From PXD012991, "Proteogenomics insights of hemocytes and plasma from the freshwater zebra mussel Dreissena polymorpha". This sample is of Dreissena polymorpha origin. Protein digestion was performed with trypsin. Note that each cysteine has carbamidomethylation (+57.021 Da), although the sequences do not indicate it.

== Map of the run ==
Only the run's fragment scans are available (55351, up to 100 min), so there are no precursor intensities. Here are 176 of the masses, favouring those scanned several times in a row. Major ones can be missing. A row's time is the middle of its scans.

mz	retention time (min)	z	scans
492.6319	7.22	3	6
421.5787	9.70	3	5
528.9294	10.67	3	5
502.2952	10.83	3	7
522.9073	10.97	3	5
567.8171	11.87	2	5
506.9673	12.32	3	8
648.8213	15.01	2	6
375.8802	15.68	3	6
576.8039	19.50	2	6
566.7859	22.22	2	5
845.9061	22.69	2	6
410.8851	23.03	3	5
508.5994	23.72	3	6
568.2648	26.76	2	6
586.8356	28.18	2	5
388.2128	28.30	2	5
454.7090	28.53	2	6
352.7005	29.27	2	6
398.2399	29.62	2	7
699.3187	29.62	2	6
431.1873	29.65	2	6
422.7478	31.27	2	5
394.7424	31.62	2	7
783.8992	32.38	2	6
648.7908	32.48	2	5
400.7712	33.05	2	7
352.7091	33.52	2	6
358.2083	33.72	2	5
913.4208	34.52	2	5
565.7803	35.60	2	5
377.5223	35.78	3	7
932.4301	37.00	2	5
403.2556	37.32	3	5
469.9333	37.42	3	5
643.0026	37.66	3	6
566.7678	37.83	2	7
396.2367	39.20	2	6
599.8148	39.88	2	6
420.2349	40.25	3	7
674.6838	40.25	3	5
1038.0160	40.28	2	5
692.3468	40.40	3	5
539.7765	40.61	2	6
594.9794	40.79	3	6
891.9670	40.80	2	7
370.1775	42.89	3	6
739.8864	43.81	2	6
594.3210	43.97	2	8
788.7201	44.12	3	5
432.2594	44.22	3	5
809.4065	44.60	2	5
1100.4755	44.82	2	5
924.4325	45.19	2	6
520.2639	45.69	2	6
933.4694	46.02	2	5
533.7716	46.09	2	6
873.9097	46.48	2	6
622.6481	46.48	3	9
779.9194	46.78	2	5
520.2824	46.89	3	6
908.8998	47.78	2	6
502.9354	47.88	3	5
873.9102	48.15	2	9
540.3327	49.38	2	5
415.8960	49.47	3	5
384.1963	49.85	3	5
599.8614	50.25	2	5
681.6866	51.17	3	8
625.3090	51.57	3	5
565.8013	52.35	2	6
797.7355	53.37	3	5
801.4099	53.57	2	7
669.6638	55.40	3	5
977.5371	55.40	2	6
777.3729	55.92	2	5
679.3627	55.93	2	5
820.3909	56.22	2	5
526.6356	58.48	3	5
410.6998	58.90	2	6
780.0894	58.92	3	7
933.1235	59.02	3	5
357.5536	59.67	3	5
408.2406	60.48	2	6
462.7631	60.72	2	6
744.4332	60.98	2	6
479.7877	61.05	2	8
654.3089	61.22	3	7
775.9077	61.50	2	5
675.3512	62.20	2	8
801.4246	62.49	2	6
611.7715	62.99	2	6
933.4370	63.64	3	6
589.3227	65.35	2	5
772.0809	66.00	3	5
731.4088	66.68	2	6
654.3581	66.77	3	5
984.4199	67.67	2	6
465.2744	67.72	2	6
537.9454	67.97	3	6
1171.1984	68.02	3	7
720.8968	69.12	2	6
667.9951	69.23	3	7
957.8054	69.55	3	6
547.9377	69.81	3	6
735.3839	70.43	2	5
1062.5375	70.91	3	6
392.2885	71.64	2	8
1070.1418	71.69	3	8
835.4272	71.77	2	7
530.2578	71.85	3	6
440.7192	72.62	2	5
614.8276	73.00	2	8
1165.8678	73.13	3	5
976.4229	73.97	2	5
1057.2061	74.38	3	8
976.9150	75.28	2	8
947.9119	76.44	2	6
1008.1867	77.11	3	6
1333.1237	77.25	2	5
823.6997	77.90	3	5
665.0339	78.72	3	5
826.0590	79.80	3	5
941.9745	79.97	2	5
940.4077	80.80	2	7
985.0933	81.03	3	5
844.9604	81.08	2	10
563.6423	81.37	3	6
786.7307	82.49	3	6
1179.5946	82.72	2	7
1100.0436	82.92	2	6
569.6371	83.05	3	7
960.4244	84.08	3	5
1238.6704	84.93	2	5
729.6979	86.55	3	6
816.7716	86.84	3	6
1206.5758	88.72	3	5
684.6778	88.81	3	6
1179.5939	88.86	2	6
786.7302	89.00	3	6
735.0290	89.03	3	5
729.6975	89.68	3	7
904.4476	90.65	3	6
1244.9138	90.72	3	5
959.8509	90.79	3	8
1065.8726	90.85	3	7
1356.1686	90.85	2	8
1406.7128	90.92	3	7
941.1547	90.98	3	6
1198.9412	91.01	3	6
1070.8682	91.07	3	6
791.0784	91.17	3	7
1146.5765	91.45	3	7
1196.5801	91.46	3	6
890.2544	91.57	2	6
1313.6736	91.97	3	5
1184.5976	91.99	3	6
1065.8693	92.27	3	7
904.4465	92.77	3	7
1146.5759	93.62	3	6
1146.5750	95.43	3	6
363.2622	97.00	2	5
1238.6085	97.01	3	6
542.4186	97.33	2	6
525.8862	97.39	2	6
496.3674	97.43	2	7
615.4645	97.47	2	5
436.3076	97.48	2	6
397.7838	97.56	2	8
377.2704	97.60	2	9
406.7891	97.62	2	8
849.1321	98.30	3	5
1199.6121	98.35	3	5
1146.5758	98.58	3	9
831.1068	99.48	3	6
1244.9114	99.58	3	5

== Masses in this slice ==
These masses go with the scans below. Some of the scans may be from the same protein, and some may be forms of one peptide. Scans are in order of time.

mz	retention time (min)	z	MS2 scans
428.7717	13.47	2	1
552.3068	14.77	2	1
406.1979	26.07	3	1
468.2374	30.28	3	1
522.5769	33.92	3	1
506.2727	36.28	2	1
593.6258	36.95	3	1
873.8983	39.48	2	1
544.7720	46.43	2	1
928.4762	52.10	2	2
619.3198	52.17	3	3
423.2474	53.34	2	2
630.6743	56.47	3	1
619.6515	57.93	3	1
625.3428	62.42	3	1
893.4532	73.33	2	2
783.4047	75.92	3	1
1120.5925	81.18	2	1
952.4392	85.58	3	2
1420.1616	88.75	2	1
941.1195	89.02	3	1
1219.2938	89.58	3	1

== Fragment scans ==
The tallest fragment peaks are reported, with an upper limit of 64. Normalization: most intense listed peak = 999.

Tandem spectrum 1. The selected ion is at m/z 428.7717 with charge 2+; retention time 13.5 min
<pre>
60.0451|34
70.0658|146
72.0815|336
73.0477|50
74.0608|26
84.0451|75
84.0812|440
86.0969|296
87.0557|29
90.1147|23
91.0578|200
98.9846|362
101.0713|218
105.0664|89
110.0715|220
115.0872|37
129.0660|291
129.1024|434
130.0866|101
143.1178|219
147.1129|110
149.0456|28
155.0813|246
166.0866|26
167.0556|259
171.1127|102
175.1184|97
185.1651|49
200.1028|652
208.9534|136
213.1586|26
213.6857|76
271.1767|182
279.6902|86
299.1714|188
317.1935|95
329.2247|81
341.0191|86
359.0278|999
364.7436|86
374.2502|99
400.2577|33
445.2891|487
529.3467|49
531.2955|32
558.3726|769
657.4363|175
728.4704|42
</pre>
What each peak is: 72.0815 [immonium V], 84.0812 [immonium K-17], 86.0969 [immonium L/I], 101.0713 [a2], 129.0660 [b2], 129.1024 [y1-18], 130.0866 [y1-17], 143.1178 [int(AV-28)], 147.1129 [y1], 171.1127 [int(AV)], 185.1651 [int(VI-28)], 200.1028 [b3], 213.1586 [int(VI)], 271.1767 [y5-17(2+)], 279.6902 [y5(2+)], 299.1714 [b4], 329.2247 [y6(2+)], 364.7436 [y7(2+)], 374.2502 [y3], 400.2577 [y8(2+)], 445.2891 [y4], 558.3726 [y5], 657.4363 [y6], 728.4704 [y7]
Rank 1: GAAVIAARK
Confidence: 99%
Source protein: Malate dehydrogenase (DPMN_087807, A0A9D4KTC6)

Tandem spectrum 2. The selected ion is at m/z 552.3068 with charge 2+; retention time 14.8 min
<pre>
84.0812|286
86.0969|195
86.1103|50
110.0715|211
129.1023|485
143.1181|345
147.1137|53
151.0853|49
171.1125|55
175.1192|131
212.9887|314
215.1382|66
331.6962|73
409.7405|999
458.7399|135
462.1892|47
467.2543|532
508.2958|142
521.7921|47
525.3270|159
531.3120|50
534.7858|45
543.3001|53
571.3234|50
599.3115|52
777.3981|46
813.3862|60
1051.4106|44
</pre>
What each peak is: no assignments
Rank 1: none found

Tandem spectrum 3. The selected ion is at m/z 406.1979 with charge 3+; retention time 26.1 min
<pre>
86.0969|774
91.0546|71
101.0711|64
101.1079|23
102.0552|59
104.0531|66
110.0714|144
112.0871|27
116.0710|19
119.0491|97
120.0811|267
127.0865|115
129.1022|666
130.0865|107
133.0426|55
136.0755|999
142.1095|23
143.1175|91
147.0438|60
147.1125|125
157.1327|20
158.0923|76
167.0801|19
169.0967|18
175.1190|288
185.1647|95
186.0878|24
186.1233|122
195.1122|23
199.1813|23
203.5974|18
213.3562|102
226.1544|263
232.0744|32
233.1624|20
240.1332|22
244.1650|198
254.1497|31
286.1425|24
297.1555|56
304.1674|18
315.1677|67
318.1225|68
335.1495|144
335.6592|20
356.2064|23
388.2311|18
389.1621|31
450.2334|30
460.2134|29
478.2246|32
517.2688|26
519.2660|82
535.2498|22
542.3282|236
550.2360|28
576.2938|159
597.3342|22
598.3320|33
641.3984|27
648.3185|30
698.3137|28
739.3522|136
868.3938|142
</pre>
What each peak is: 86.0969 [immonium L/I], 101.1079 [immonium K], 102.0552 [immonium E], 112.0871 [immonium R-17], 133.0426 [immonium C(cam)], 136.0755 [immonium Y], 158.0923 [y1-17], 175.1190 [y1], 186.1233 [int(GK)], 203.5974 [y3(2+)], 232.0744 [int(AC)], 297.1555 [int(GKE-18)], 315.1677 [int(GKE)], 318.1225 [y2-17], 335.1495 [y2], 389.1621 [y3-17], 450.2334 [a4], 460.2134 [b4-18], 478.2246 [b4], 519.2660 [y4], 576.2938 [y5], 698.3137 [b6], 739.3522 [y6], 868.3938 [y7]
Rank 1: YGKEYGLACR
Confidence: 99%
Source protein: IST1 homolog (DPMN_050115, A0A9D4HLY6)

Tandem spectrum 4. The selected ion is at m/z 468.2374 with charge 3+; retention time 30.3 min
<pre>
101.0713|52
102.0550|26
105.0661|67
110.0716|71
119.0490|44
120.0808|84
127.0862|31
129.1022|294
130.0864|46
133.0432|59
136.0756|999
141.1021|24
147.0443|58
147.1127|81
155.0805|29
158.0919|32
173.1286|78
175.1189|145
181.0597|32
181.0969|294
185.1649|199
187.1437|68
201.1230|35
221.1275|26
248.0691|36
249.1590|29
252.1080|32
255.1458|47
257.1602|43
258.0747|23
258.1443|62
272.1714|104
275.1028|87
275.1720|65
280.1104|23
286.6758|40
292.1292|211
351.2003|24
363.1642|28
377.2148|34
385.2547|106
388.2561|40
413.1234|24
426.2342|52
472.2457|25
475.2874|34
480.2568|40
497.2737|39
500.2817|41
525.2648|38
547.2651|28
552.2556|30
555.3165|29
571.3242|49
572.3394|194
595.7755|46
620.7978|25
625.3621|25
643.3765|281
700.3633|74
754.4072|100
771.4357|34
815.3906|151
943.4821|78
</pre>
What each peak is: 102.0550 [immonium E], 133.0432 [immonium C(cam)], 158.0919 [y1-17], 175.1189 [y1], 185.1649 [a2], 255.1458 [y2-17], 272.1714 [y2], 385.2547 [y3], 472.2457 [y8(2+)], 500.2817 [y4], 552.2556 [y9(2+)], 571.3242 [y5], 595.7755 [y10(2+)], 700.3633 [y6], 815.3906 [y7], 943.4821 [y8]
Rank 1: LVSCKDEADIPR
Confidence: 99%
Source protein: STING ligand-binding domain-containing protein (DPMN_132243, A0A9D4FTH1)
Probably mixed in: YQAPSLQK (2+), giving 147.1127 [y1], 275.1720 [y2], 292.1292 [b2], 363.1642 [b3], 388.2561 [y3], 475.2874 [y4], 572.3394 [y5], 643.3765 [y6], 771.4357 [y7]

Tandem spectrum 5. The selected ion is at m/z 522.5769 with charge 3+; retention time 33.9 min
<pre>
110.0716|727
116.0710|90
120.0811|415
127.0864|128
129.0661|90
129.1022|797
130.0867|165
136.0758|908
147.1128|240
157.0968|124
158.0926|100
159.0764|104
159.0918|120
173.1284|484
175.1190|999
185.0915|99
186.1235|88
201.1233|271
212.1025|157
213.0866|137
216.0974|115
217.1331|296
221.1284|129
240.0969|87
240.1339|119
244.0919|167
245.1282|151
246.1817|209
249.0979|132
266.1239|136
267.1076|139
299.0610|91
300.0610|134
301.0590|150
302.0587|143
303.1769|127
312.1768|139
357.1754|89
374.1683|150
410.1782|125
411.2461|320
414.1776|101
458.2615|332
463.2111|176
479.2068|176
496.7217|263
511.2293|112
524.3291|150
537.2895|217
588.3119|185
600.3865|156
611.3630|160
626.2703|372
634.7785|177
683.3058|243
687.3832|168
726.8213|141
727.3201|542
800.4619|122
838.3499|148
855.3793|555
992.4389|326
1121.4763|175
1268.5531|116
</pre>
What each peak is: 110.0716 [immonium H], 120.0811 [immonium F], 136.0758 [immonium Y], 157.0968 [int(SP-28)], 158.0926 [y1-17], 173.1284 [a2], 175.1190 [y1], 185.0915 [int(SP)], 201.1233 [b2], 217.1331 [int(PF-28)], 245.1282 [int(PF)], 249.0979 [int(EH-18)], 266.1239 [int(HQ)], 267.1076 [int(EH)], 303.1769 [y2], 374.1683 [int(PFE)], 414.1776 [int(FEH)], 463.2111 [y3], 496.7217 [y7(2+)], 511.2293 [int(PFEH)], 626.2703 [y4], 634.7785 [y9(2+)], 683.3058 [y10(2+)], 726.8213 [y11(2+)], 727.3201 [y5], 838.3499 [y6-17], 855.3793 [y6], 992.4389 [y7], 1121.4763 [y8], 1268.5531 [y9]
Rank 1: ISPFEHQTYCQR
Confidence: 99%
Source protein: Mitogen-activated protein kinase (DPMN_007746, A0A9D4MWR7)

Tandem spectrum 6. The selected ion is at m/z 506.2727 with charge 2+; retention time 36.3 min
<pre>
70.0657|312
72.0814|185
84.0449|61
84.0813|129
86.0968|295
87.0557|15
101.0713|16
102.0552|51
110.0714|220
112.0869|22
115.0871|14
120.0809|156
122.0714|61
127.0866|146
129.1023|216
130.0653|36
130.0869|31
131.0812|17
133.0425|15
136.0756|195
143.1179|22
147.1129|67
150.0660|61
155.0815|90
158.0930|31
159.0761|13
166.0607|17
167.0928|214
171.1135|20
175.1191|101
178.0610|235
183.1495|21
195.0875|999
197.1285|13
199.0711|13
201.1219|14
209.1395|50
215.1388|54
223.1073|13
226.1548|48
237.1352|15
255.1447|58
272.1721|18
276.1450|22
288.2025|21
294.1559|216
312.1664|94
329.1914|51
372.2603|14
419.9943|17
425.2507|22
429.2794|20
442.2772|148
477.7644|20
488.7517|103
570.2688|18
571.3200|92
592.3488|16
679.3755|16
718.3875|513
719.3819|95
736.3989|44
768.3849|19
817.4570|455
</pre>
What each peak is: 70.0657 [immonium P], 72.0814 [immonium V], 84.0449 [immonium E-18], 86.0968 [immonium L/I], 102.0552 [immonium E], 110.0714 [immonium H], 112.0869 [immonium R-17], 120.0809 [immonium F], 127.0866 [int(GP-28)], 143.1179 [int(IG-28)], 155.0815 [int(GP)], 158.0930 [y1-17], 167.0928 [a2], 171.1135 [int(IG)], 175.1191 [y1], 195.0875 [b2], 209.1395 [int(HV-28)], 237.1352 [int(HV)], 255.1447 [y2-17], 272.1721 [y2], 276.1450 [b3-18], 294.1559 [b3], 312.1664 [y3-17], 329.1914 [y3], 425.2507 [y4-17], 442.2772 [y4], 477.7644 [y8(2+)], 570.2688 [b5], 571.3200 [y5], 718.3875 [y6], 817.4570 [y7]
Rank 1: GHVFEIGPR
Confidence: 99%
Source protein: Mitogen-activated protein kinase (DPMN_007746, A0A9D4MWR7)

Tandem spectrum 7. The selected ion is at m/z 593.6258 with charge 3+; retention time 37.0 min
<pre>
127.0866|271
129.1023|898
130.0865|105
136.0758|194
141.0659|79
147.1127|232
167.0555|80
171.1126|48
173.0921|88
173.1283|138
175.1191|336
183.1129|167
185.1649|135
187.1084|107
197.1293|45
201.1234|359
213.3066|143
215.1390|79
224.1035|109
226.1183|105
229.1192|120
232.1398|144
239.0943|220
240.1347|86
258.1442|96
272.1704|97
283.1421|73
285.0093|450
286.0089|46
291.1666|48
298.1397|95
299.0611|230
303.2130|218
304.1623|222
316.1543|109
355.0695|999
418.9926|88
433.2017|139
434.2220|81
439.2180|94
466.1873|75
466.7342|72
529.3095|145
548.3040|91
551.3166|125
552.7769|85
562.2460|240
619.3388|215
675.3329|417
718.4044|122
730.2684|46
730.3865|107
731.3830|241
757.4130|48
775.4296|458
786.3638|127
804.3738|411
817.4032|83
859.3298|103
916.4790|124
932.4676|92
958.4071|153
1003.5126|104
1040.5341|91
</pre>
What each peak is: 175.1191 [y1], 224.1035 [b3(2+)], 272.1704 [a2], 283.1421 [b2-17], 304.1623 [y2], 433.2017 [y3], 466.7342 [y7(2+)], 552.7769 [b9(2+)], 562.2460 [y4], 675.3329 [y5], 786.3638 [y6-18], 804.3738 [y6], 817.4032 [y13-17(2+)], 932.4676 [y7], 1003.5126 [y8], 1040.5341 [b9-64]
Rank 1: QK[+43.0058]M[+15.9949]DLTAKELEEER
Confidence: 85%
Source protein: Malate dehydrogenase (DPMN_087807, A0A9D4KTC6)

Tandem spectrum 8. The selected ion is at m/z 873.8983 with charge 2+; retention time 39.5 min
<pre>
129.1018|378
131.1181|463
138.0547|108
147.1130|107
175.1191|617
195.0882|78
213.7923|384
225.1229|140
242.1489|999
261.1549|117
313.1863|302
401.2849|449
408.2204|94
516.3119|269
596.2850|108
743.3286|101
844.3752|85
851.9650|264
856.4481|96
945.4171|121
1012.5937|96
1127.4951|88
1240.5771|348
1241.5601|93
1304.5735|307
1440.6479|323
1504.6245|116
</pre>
What each peak is: 129.1018 [y1-18], 147.1130 [y1], 225.1229 [b2-17], 242.1489 [b2], 261.1549 [y2], 313.1863 [b3], 408.2204 [y3], 596.2850 [y5], 743.3286 [y6], 844.3752 [y7], 945.4171 [y8], 1304.5735 [y13], 1440.6479 [y15-64], 1504.6245 [y15]
Rank 1: LQAEGGGSTTTM[+15.9949]GMFNK selected as M+1
Confidence: 95%
Lower-ranked matches: LQAEGGGSTTTMGM[+15.9949]FNK selected as M+1, 5%
The doubt is over which residue is modified.
Source protein: EF-hand domain-containing protein (DPMN_154552, A0A9D4FNP6)

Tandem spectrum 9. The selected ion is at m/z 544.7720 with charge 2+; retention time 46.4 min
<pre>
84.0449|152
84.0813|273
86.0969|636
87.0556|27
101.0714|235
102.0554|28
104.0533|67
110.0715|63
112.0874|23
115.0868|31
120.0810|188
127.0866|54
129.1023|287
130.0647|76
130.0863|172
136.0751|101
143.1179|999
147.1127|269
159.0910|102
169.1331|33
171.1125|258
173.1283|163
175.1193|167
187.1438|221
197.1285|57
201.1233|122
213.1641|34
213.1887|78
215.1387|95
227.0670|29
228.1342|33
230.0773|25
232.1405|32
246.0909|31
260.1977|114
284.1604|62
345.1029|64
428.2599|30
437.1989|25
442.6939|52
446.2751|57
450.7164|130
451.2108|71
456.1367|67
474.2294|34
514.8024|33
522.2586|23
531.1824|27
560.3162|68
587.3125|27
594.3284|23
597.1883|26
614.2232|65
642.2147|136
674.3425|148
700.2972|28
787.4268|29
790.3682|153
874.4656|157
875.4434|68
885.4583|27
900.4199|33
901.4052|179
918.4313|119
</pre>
What each peak is: 84.0449 [immonium Q-17], 84.0813 [immonium K-17], 86.0969 [immonium L/I], 87.0556 [immonium N], 101.0714 [immonium Q], 129.1023 [y1-18], 130.0863 [y1-17], 143.1179 [a2], 147.1127 [y1], 159.0910 [immonium W], 171.1125 [b2], 228.1342 [int(VQ)], 230.0773 [int(DN)], 260.1977 [y2], 345.1029 [int(DDN)], 446.2751 [y3], 450.7164 [y7-18(2+)], 451.2108 [y7-17(2+)], 531.1824 [int(DDNW)], 560.3162 [y4], 790.3682 [y6], 900.4199 [y7-18], 901.4052 [y7-17], 918.4313 [y7]
Rank 1: AVQDDNWLK
Confidence: 99%
Source protein: Malate dehydrogenase (DPMN_087807, A0A9D4KTC6)

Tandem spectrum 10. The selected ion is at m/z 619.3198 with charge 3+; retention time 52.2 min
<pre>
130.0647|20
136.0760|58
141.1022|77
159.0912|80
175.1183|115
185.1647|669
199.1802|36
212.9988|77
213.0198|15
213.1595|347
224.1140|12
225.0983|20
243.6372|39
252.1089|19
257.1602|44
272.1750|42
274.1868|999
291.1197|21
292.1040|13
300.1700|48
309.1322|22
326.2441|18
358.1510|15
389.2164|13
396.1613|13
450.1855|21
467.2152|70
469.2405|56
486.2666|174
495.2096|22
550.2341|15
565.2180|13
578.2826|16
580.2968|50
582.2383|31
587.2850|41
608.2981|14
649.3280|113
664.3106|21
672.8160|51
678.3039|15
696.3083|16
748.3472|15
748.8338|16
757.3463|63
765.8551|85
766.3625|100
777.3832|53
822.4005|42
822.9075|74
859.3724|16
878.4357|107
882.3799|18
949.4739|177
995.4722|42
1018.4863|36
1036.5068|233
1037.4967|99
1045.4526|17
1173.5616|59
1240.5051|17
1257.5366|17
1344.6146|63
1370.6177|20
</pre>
What each peak is: 136.0760 [immonium Y], 159.0912 [immonium W], 175.1183 [y1], 185.1647 [a2], 213.1595 [b2], 224.1140 [int(NH-28)], 225.0983 [int(HS)], 243.6372 [y4(2+)], 252.1089 [int(NH)], 257.1602 [y2-17], 272.1750 [int(IW-28)], 274.1868 [y2], 300.1700 [int(IW)], 309.1322 [int(GNH)], 326.2441 [b3], 358.1510 [int(WGN)], 389.2164 [y3], 396.1613 [int(GNHS)], 469.2405 [y4-17], 486.2666 [y4], 495.2096 [int(WGNH)], 578.2826 [y10-18(2+)], 587.2850 [y10(2+)], 649.3280 [y5], 664.3106 [y12-17(2+)], 672.8160 [y12(2+)], 757.3463 [y13-17(2+)], 765.8551 [y13(2+)], 766.3625 [y13(2+) M+1], 777.3832 [y6], 822.4005 [y14(2+)], 822.9075 [y14(2+) M+1], 878.4357 [y7], 949.4739 [y8], 1018.4863 [y9-18], 1036.5068 [y9], 1173.5616 [y10], 1344.6146 [y12]
Rank 1: VIIWGNHSATQYPDVR
Confidence: 99%
Source protein: Malate dehydrogenase (DPMN_087807, A0A9D4KTC6)

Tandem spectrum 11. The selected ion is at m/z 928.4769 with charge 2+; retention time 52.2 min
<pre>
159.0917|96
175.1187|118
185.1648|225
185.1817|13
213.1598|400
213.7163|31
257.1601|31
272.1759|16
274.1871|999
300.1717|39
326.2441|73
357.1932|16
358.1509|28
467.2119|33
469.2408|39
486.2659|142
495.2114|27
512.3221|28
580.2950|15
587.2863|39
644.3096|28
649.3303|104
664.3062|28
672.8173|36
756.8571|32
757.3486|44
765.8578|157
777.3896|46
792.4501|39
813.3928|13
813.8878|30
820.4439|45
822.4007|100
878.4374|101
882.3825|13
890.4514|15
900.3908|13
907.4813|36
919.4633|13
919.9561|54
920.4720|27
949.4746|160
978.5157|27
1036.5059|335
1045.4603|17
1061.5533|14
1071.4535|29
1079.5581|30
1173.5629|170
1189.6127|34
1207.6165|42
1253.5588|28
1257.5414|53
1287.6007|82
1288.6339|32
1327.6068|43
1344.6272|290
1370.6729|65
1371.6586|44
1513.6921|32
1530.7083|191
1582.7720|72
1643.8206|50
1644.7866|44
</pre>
The same neutral mass as scan 10, in a different charge state and at about the same time. Recurring here: scan 10's y8, y9, y10, y10(2+), y12, y12(2+), y13(2+) and y14(2+).
What each peak is: 159.0917 [immonium W], 175.1187 [y1], 185.1648 [a2], 213.1598 [b2], 257.1601 [y2-17], 272.1759 [int(IW-28)], 274.1871 [y2], 300.1717 [int(IW)], 326.2441 [b3], 357.1932 [int(IWG)], 358.1509 [int(WGN)], 469.2408 [y4-17], 486.2659 [y4], 495.2114 [int(WGNH)], 512.3221 [b4], 587.2863 [y10(2+)], 644.3096 [y11(2+)], 649.3303 [y5], 664.3062 [y12-17(2+)], 672.8173 [y12(2+)], 756.8571 [y13-18(2+)], 757.3486 [y13-17(2+)], 765.8578 [y13(2+)], 777.3896 [y6], 792.4501 [a7], 813.3928 [y14-18(2+)], 813.8878 [y14-17(2+)], 820.4439 [b7], 822.4007 [y14(2+)], 878.4374 [y7], 890.4514 [b8-17], 907.4813 [b8], 919.4633 [prec-18(2+)], 919.9561 [prec-17(2+)], 949.4746 [y8], 978.5157 [b9], 1036.5059 [y9], 1061.5533 [b10-18], 1079.5581 [b10], 1173.5629 [y10], 1189.6127 [b11-18], 1207.6165 [b11], 1287.6007 [y11], 1327.6068 [y12-17], 1344.6272 [y12], 1370.6729 [b12], 1513.6921 [y13-17], 1530.7083 [y13], 1582.7720 [b14]
Rank 1: VIIWGNHSATQYPDVR
Confidence: 99%
Source protein: Malate dehydrogenase (DPMN_087807, A0A9D4KTC6)

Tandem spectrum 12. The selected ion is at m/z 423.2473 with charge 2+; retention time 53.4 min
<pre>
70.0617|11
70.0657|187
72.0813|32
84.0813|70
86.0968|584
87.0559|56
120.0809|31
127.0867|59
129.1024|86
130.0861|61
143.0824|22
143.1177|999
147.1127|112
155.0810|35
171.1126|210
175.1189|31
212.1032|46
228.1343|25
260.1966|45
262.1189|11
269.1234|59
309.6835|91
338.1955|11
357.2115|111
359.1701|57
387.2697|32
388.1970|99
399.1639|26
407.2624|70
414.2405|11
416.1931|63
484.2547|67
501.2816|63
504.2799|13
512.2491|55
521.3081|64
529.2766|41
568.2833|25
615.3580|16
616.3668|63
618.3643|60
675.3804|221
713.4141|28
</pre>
What each peak is: 70.0657 [immonium P], 84.0813 [immonium K-17], 86.0968 [immonium L/I], 87.0559 [immonium N], 120.0809 [immonium F], 127.0867 [int(GP-28)], 129.1024 [y1-18], 130.0861 [y1-17], 143.1177 [a2], 147.1127 [y1], 155.0810 [int(GP)], 171.1126 [b2], 212.1032 [int(PN)], 228.1343 [b3], 260.1966 [y2], 262.1189 [int(NF)], 269.1234 [int(GPN)], 309.6835 [y5(2+)], 338.1955 [y6(2+)], 359.1701 [int(PNF)], 407.2624 [y3], 414.2405 [prec-18(2+)], 416.1931 [int(GPNF)], 504.2799 [y4-17], 521.3081 [y4], 568.2833 [b6-18], 618.3643 [y5], 675.3804 [y6]
Rank 1: GLGPNFLK
Confidence: 99%
Source protein: EF-hand domain-containing protein (DPMN_154552, A0A9D4FNP6)

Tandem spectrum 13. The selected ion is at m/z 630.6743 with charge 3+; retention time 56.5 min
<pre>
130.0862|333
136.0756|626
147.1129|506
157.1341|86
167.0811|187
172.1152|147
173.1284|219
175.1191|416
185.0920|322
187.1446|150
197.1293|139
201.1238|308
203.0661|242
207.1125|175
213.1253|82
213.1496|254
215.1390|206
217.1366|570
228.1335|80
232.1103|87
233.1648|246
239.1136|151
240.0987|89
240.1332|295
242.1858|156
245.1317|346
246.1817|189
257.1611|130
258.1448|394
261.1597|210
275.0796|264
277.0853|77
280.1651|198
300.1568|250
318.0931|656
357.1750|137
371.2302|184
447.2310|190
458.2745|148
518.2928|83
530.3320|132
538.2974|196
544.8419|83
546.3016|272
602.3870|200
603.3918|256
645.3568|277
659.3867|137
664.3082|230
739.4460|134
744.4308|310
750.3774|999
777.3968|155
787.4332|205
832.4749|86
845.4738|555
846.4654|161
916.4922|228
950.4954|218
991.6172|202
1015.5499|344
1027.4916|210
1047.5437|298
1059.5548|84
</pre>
What each peak is: 130.0862 [y1-17], 136.0756 [immonium Y], 147.1129 [y1], 242.1858 [b2], 257.1611 [y2-18], 258.1448 [y2-17], 371.2302 [b3], 602.3870 [y5], 739.4460 [y6]
Rank 1: LKEM[+15.9949]IYEEVHTLIQK
Confidence: 90%
Source protein: Mitogen-activated protein kinase (DPMN_007746, A0A9D4MWR7)

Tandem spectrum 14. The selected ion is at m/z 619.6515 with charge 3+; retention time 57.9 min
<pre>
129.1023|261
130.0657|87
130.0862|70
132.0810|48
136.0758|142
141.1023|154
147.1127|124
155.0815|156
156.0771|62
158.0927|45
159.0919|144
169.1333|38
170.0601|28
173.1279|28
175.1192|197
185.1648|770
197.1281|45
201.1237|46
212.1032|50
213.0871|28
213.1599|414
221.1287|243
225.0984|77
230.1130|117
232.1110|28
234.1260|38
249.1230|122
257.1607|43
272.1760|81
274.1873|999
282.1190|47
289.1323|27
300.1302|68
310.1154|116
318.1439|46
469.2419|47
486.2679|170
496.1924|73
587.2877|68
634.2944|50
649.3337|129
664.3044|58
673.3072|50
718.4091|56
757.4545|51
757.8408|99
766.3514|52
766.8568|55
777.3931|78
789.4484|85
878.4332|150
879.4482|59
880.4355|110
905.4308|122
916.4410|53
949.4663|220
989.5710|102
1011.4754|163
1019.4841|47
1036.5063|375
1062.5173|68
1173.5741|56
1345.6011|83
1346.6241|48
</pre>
Compared with scan 11, this peptide measures about 0.99 Da heavier. The peaks in common include scan 11's y4, y5, y6, y7, y8, y9, y10 and y10(2+). Shifted by that mass, divided by the ion's charge: that scan's y12 to 1345.6011, y12(2+) to 673.3072, y13(2+) to 766.3514.
What each peak is: 136.0758 [immonium Y], 158.0927 [y1-17], 159.0919 [immonium W], 175.1192 [y1], 185.1648 [a2], 212.1032 [int(TQ-18)], 213.0871 [int(PD)], 213.1599 [b2], 225.0984 [int(HS)], 230.1130 [int(TQ)], 257.1607 [y2-17], 274.1873 [y2], 310.1154 [int(GN[+0.9840]H)], 469.2419 [y4-17], 486.2679 [y4], 496.1924 [int(WGN[+0.9840]H)], 587.2877 [y10(2+)], 649.3337 [y5], 664.3044 [y12-18(2+)], 673.3072 [y12(2+)], 757.8408 [y13-17(2+)], 766.3514 [y13(2+)], 766.8568 [y13(2+) M+1], 777.3931 [y6], 878.4332 [y7], 879.4482 [y15(2+)], 949.4663 [y8], 1019.4841 [y9-17], 1036.5063 [y9], 1062.5173 [b10-18], 1173.5741 [y10], 1345.6011 [y12]
Rank 1: VIIWGN[+0.9840]HSATQYPDVR
Confidence: 95%
Source protein: Malate dehydrogenase (DPMN_087807, A0A9D4KTC6)

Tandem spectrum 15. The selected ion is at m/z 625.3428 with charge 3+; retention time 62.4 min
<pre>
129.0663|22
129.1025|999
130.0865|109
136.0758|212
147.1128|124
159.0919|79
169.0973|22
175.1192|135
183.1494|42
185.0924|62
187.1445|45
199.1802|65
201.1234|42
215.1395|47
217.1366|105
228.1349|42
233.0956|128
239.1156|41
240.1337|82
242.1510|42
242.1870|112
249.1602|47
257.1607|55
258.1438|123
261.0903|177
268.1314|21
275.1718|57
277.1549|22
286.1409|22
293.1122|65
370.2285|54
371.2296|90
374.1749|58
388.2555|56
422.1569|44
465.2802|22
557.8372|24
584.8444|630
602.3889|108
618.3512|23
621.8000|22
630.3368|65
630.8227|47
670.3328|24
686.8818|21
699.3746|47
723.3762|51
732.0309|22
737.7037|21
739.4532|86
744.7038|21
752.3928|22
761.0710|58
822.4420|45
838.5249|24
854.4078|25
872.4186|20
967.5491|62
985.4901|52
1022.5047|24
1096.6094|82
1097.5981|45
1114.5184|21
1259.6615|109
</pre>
Compared with scan 13, the neutral mass is about 15.99 Da lighter. The peaks in common include scan 13's b2, b3, y1, y5 and y6.
What each peak is: 129.1025 [y1-18], 130.0865 [y1-17], 136.0758 [immonium Y], 147.1128 [y1], 242.1870 [b2], 257.1607 [y2-18], 258.1438 [y2-17], 275.1718 [y2], 370.2285 [y6(2+)], 371.2296 [b3], 374.1749 [int(EMI)], 388.2555 [y3], 422.1569 [int(YEE)], 465.2802 [int(HTLI)], 602.3889 [y5], 630.3368 [y10(2+)], 686.8818 [y11(2+)], 739.4532 [y6], 752.3928 [y12(2+)], 838.5249 [y7], 967.5491 [y8], 1096.6094 [y9], 1259.6615 [y10]
Rank 1: LKEMIYEEVHTLIQK
Confidence: 99%
Source protein: Mitogen-activated protein kinase (DPMN_007746, A0A9D4MWR7)

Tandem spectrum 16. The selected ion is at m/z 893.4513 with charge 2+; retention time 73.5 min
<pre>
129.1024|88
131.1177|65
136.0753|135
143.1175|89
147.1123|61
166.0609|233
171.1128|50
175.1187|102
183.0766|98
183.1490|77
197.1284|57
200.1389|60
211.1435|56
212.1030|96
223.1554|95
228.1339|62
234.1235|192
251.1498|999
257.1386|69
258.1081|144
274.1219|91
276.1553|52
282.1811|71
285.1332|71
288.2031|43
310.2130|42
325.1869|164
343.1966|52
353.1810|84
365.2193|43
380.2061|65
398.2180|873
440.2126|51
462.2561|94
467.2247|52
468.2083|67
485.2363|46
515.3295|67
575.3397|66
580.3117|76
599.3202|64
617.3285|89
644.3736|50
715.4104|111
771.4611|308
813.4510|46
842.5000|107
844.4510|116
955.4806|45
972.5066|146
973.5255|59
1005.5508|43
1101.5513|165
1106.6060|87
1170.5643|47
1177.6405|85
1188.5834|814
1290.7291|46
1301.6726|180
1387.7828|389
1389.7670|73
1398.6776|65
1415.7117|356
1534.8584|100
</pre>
What each peak is: 175.1187 [y1], 183.0766 [b2-18], 258.1081 [b3], 288.2031 [y2], 353.1810 [b4-18], 467.2247 [b5-18], 468.2083 [b5-17], 485.2363 [b5], 515.3295 [y4], 580.3117 [b6-18], 644.3736 [y5], 715.4104 [y6], 844.4510 [y7], 955.4806 [y8-17], 972.5066 [y8], 1101.5513 [y9], 1170.5643 [y10-18], 1188.5834 [y10], 1301.6726 [y11], 1398.6776 [y12-17], 1415.7117 [y12]
Rank 1: EAGINISEQEAENLLR
Confidence: 99%
Source protein: EF-hand domain-containing protein (DPMN_154552, A0A9D4FNP6)
Probably mixed in: IHFPLATYAPVISVEK (2+), giving 147.1123 [y1], 251.1498 [b2], 276.1553 [y2], 398.2180 [b3], 462.2561 [y4], 575.3397 [y5], 771.4611 [y7], 842.5000 [y8], 1106.6060 [y10], 1177.6405 [y11], 1290.7291 [y12], 1387.7828 [y13], 1534.8584 [y14]

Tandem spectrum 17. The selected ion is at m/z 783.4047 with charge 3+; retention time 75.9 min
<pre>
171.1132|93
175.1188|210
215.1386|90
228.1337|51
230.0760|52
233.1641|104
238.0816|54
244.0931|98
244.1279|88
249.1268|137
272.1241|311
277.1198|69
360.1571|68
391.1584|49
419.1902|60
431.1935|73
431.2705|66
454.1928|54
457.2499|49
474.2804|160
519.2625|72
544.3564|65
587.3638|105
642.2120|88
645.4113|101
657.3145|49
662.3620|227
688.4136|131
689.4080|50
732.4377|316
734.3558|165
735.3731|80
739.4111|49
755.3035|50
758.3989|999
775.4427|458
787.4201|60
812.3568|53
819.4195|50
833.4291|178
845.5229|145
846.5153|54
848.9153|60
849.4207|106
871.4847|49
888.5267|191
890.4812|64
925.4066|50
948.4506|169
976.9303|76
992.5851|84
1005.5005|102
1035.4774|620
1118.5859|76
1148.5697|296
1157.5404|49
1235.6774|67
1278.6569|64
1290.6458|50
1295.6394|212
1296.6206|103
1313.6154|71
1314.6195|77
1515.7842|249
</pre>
What each peak is: 171.1132 [b2], 175.1188 [y1], 457.2499 [y3-17], 474.2804 [y3], 587.3638 [y4], 657.3145 [b11(2+)], 688.4136 [y5], 775.4427 [y6], 888.5267 [y7], 925.4066 [b8-17], 1313.6154 [b11], 1314.6195 [b11 M+1]
Rank 1: AVQDDNWLKNEFISTIQK[+43.0058]R
Confidence: 90%
Source protein: Malate dehydrogenase (DPMN_087807, A0A9D4KTC6)

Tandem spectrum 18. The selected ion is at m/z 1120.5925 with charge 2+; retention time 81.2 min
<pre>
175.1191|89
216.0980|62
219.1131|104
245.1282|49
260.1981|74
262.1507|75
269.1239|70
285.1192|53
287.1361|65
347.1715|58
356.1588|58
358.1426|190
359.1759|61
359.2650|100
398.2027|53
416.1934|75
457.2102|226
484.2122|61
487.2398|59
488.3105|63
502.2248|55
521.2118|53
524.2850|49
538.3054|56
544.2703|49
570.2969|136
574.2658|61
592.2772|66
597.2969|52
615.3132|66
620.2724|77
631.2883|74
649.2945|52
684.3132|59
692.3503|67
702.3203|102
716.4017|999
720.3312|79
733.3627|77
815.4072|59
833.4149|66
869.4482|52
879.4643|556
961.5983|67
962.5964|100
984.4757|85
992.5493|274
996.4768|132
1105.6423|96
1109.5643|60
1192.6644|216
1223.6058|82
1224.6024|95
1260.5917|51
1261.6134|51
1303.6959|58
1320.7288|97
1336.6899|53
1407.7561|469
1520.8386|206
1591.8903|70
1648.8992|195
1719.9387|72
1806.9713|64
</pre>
What each peak is: 216.0980 [int(SQ)], 219.1131 [b2], 260.1981 [y2], 287.1361 [int(AAGS)], 347.1715 [b4], 358.1426 [int(PME)], 359.2650 [y3], 416.1934 [b5-18], 457.2102 [int(PMEV)], 488.3105 [y4], 570.2969 [int(PMEVL)], 574.2658 [b7-18], 592.2772 [b7], 631.2883 [b8-18], 649.2945 [b8], 702.3203 [b9-18], 716.4017 [y6], 720.3312 [b9], 815.4072 [b10-18], 833.4149 [b10], 879.4643 [y7], 992.5493 [y8], 1105.6423 [y9], 1192.6644 [y10], 1303.6959 [y11-17], 1320.7288 [y11], 1407.7561 [y12], 1520.8386 [y13], 1591.8903 [y14], 1648.8992 [y15], 1719.9387 [y16], 1806.9713 [y17]
Rank 1: FAAGSSAGAISQSIIYPMEVLK
Confidence: 90%
Source protein: EF-hand domain-containing protein (DPMN_154552, A0A9D4FNP6)

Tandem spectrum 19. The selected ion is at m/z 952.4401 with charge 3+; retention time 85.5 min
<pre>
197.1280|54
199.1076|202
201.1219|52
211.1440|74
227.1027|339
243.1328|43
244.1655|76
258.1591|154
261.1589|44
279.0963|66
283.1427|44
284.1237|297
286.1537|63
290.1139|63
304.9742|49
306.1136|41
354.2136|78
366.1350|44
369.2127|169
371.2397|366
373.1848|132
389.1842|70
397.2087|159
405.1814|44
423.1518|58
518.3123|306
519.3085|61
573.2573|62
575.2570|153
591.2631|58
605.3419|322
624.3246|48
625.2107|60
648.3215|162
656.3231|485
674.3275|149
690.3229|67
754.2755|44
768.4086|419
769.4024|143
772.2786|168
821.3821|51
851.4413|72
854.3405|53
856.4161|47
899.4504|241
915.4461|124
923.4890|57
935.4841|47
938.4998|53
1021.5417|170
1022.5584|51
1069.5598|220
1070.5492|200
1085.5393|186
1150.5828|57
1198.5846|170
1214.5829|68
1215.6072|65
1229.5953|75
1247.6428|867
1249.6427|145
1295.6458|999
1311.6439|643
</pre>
What each peak is: 258.1591 [a2], 284.1237 [int(PEG)], 286.1537 [b2], 290.1139 [int(SMA)], 354.2136 [y3-17], 371.2397 [y3], 373.1848 [b3], 389.1842 [int(VSMA)], 397.2087 [int(PEGL)], 423.1518 [int(DGSY)], 518.3123 [y4], 575.2570 [b5], 605.3419 [y5], 624.3246 [y11-64(2+)], 656.3231 [y11(2+)], 674.3275 [b6], 768.4086 [y6], 851.4413 [y7-64], 915.4461 [y7], 1021.5417 [y9-64], 1085.5393 [y9], 1150.5828 [y10-64], 1214.5829 [y10], 1247.6428 [y11-64], 1311.6439 [y11]
Rank 1: WVSMAVFSDGSYDVPEGLM[+15.9949]YSFPVR
Confidence: 85%
Lower-ranked matches: WVSM[+15.9949]AVFSDGSYDVPEGLMYSFPVR, 15%
The doubt is over which residue is modified.
Source protein: Malate dehydrogenase (DPMN_087807, A0A9D4KTC6)

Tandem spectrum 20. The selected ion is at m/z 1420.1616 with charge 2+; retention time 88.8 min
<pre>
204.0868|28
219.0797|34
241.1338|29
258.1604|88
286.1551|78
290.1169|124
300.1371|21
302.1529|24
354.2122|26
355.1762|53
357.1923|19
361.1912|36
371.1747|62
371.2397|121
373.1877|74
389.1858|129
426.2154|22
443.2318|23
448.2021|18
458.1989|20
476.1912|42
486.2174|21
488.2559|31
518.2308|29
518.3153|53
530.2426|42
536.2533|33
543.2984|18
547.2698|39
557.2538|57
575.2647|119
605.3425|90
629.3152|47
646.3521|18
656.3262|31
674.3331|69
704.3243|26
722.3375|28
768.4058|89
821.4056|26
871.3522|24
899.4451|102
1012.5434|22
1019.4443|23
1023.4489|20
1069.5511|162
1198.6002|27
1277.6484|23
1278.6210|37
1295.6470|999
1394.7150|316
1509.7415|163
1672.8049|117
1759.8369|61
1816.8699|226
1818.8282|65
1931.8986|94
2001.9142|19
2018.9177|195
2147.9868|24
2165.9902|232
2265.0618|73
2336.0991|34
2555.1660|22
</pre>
Compared with scan 19, the neutral mass is about 15.99 Da lighter. The peaks in common include scan 19's b2, b3, b5, b6, y3, y5 and y6. Shifted by that mass: scan 19's y7 to 899.4451, y9 to 1069.5511, y10 to 1198.6002, y11 to 1295.6470.
What each peak is: 219.0797 [int(SM)], 258.1604 [a2], 286.1551 [b2], 290.1169 [int(SMA)], 302.1529 [int(MAV)], 354.2122 [y3-17], 355.1762 [b3-18], 371.2397 [y3], 373.1877 [b3], 389.1858 [int(VSMA)], 486.2174 [b4-18], 547.2698 [a5], 557.2538 [b5-18], 575.2647 [b5], 605.3425 [y5], 656.3262 [b6-18], 674.3331 [b6], 768.4058 [y6], 821.4056 [b7], 899.4451 [y7], 1069.5511 [y9], 1198.6002 [y10], 1278.6210 [y11-17], 1295.6470 [y11], 1394.7150 [y12], 1509.7415 [y13], 1672.8049 [y14], 1759.8369 [y15], 1816.8699 [y16], 1931.8986 [y17], 2018.9177 [y18], 2147.9868 [y19-18], 2165.9902 [y19], 2265.0618 [y20], 2336.0991 [y21]
Rank 1: WVSMAVFSDGSYDVPEGLMYSFPVR
Confidence: 99%
Source protein: Malate dehydrogenase (DPMN_087807, A0A9D4KTC6)

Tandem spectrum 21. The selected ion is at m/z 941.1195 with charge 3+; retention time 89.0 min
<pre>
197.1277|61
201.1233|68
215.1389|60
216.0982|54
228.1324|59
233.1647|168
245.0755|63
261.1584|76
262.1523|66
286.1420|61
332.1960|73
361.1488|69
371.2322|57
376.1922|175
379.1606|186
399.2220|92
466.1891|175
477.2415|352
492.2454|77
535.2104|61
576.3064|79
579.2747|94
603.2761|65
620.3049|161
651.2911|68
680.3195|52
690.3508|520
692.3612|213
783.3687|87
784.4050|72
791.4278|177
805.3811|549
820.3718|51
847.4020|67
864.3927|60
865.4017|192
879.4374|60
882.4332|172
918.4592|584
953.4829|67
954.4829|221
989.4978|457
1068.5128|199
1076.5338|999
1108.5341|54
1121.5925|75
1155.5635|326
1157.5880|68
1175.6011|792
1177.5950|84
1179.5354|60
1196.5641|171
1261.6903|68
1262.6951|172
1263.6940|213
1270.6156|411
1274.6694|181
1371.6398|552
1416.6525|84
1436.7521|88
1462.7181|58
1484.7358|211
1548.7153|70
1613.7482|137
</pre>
What each peak is: 201.1233 [int(VT)], 216.0982 [int(TN)], 228.1324 [int(NL)], 262.1523 [y2], 286.1420 [int(VGE)], 361.1488 [b3-18], 376.1922 [y3], 379.1606 [b3], 477.2415 [y4], 492.2454 [b4], 576.3064 [y5], 603.2761 [b5-17], 620.3049 [b5], 690.3508 [y6], 783.3687 [b6], 805.3811 [y7], 865.4017 [b7-17], 882.4332 [b7], 918.4592 [y8], 989.4978 [y9], 1068.5128 [b9], 1076.5338 [y10], 1157.5880 [y11-18], 1175.6011 [y11], 1179.5354 [b11-17], 1196.5641 [b11], 1270.6156 [y24-17(2+)], 1274.6694 [y12], 1416.6525 [b13], 1462.7181 [y14]
Rank 1: YTNLQYVGEGAYGMVVSALDNVTNSR
Confidence: 99%
Source protein: Mitogen-activated protein kinase (DPMN_007746, A0A9D4MWR7)
Probably mixed in: IGVELTDSNYVLLCMR (2+), giving 399.2220 [b4], 466.1891 [y3], 579.2747 [y4], 692.3612 [y5], 791.4278 [y6], 1155.5635 [y9], 1371.6398 [y11]

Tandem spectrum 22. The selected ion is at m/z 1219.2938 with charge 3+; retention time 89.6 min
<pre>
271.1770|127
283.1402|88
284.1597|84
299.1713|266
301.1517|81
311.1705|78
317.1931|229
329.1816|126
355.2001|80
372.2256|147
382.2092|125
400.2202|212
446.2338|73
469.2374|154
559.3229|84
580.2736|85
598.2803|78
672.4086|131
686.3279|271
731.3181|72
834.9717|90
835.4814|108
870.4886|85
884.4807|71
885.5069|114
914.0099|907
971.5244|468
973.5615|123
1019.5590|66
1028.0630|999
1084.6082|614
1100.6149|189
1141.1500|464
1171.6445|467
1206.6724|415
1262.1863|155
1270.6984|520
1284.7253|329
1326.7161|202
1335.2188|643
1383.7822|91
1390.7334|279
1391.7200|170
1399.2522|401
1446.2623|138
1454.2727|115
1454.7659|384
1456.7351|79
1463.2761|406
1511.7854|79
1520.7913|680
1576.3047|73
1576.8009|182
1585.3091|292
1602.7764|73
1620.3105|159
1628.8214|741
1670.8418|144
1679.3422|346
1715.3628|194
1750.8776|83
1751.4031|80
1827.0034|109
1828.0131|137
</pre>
What each peak is: no assignments
Rank 1: no peptide assigned

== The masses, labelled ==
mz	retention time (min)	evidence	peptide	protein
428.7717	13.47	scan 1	GAAVIAARK	Malate dehydrogenase (A0A9D4KTC6)
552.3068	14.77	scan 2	unknown	-
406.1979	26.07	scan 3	YGKEYGLACR	IST1 homolog (A0A9D4HLY6)
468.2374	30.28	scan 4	LVSCKDEADIPR	STING ligand-binding domain-containing protein (A0A9D4FTH1)
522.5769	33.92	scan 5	ISPFEHQTYCQR	Mitogen-activated protein kinase (A0A9D4MWR7)
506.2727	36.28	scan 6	GHVFEIGPR	Mitogen-activated protein kinase (A0A9D4MWR7)
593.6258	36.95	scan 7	QK[+43.0058]M[+15.9949]DLTAKELEEER	Malate dehydrogenase (A0A9D4KTC6)
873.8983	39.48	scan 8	LQAEGGGSTTTM[+15.9949]GMFNK selected as M+1 (site uncertain)	EF-hand domain-containing protein (A0A9D4FNP6)
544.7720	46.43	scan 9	AVQDDNWLK	Malate dehydrogenase (A0A9D4KTC6)
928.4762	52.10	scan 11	VIIWGNHSATQYPDVR	Malate dehydrogenase (A0A9D4KTC6)
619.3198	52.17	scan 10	VIIWGNHSATQYPDVR	Malate dehydrogenase (A0A9D4KTC6)
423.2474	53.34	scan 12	GLGPNFLK	EF-hand domain-containing protein (A0A9D4FNP6)
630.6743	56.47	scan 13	LKEM[+15.9949]IYEEVHTLIQK	Mitogen-activated protein kinase (A0A9D4MWR7)
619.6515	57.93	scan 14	VIIWGN[+0.9840]HSATQYPDVR	Malate dehydrogenase (A0A9D4KTC6)
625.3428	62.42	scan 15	LKEMIYEEVHTLIQK	Mitogen-activated protein kinase (A0A9D4MWR7)
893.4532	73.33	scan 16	EAGINISEQEAENLLR	EF-hand domain-containing protein (A0A9D4FNP6)
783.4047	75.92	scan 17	AVQDDNWLKNEFISTIQK[+43.0058]R	Malate dehydrogenase (A0A9D4KTC6)
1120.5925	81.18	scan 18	FAAGSSAGAISQSIIYPMEVLK	EF-hand domain-containing protein (A0A9D4FNP6)
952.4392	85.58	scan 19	WVSMAVFSDGSYDVPEGLM[+15.9949]YSFPVR (site uncertain)	Malate dehydrogenase (A0A9D4KTC6)
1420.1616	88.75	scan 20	WVSMAVFSDGSYDVPEGLMYSFPVR	Malate dehydrogenase (A0A9D4KTC6)
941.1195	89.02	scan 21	YTNLQYVGEGAYGMVVSALDNVTNSR	Mitogen-activated protein kinase (A0A9D4MWR7)
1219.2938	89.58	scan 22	unknown	-

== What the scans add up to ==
- Scans 1, 7, 9, 10, 11, 14, 17, 19 and 20: 6 peptides of Malate dehydrogenase (DPMN_087807, A0A9D4KTC6). These scans cover residues 181-196, 212-239, 266-290 and 311-324 of its 333 residues.
- Scans 5, 6, 13, 15 and 21: 4 peptides of Mitogen-activated protein kinase (DPMN_007746, A0A9D4MWR7). These scans cover residues 15-49, 55-66 and 395-409 of its 416 residues.
- Scans 8, 12, 16 and 18: 4 peptides of EF-hand domain-containing protein (DPMN_154552, A0A9D4FNP6). These scans cover residues 109-124, 287-308, 406-422 and 435-442 of its 474 residues.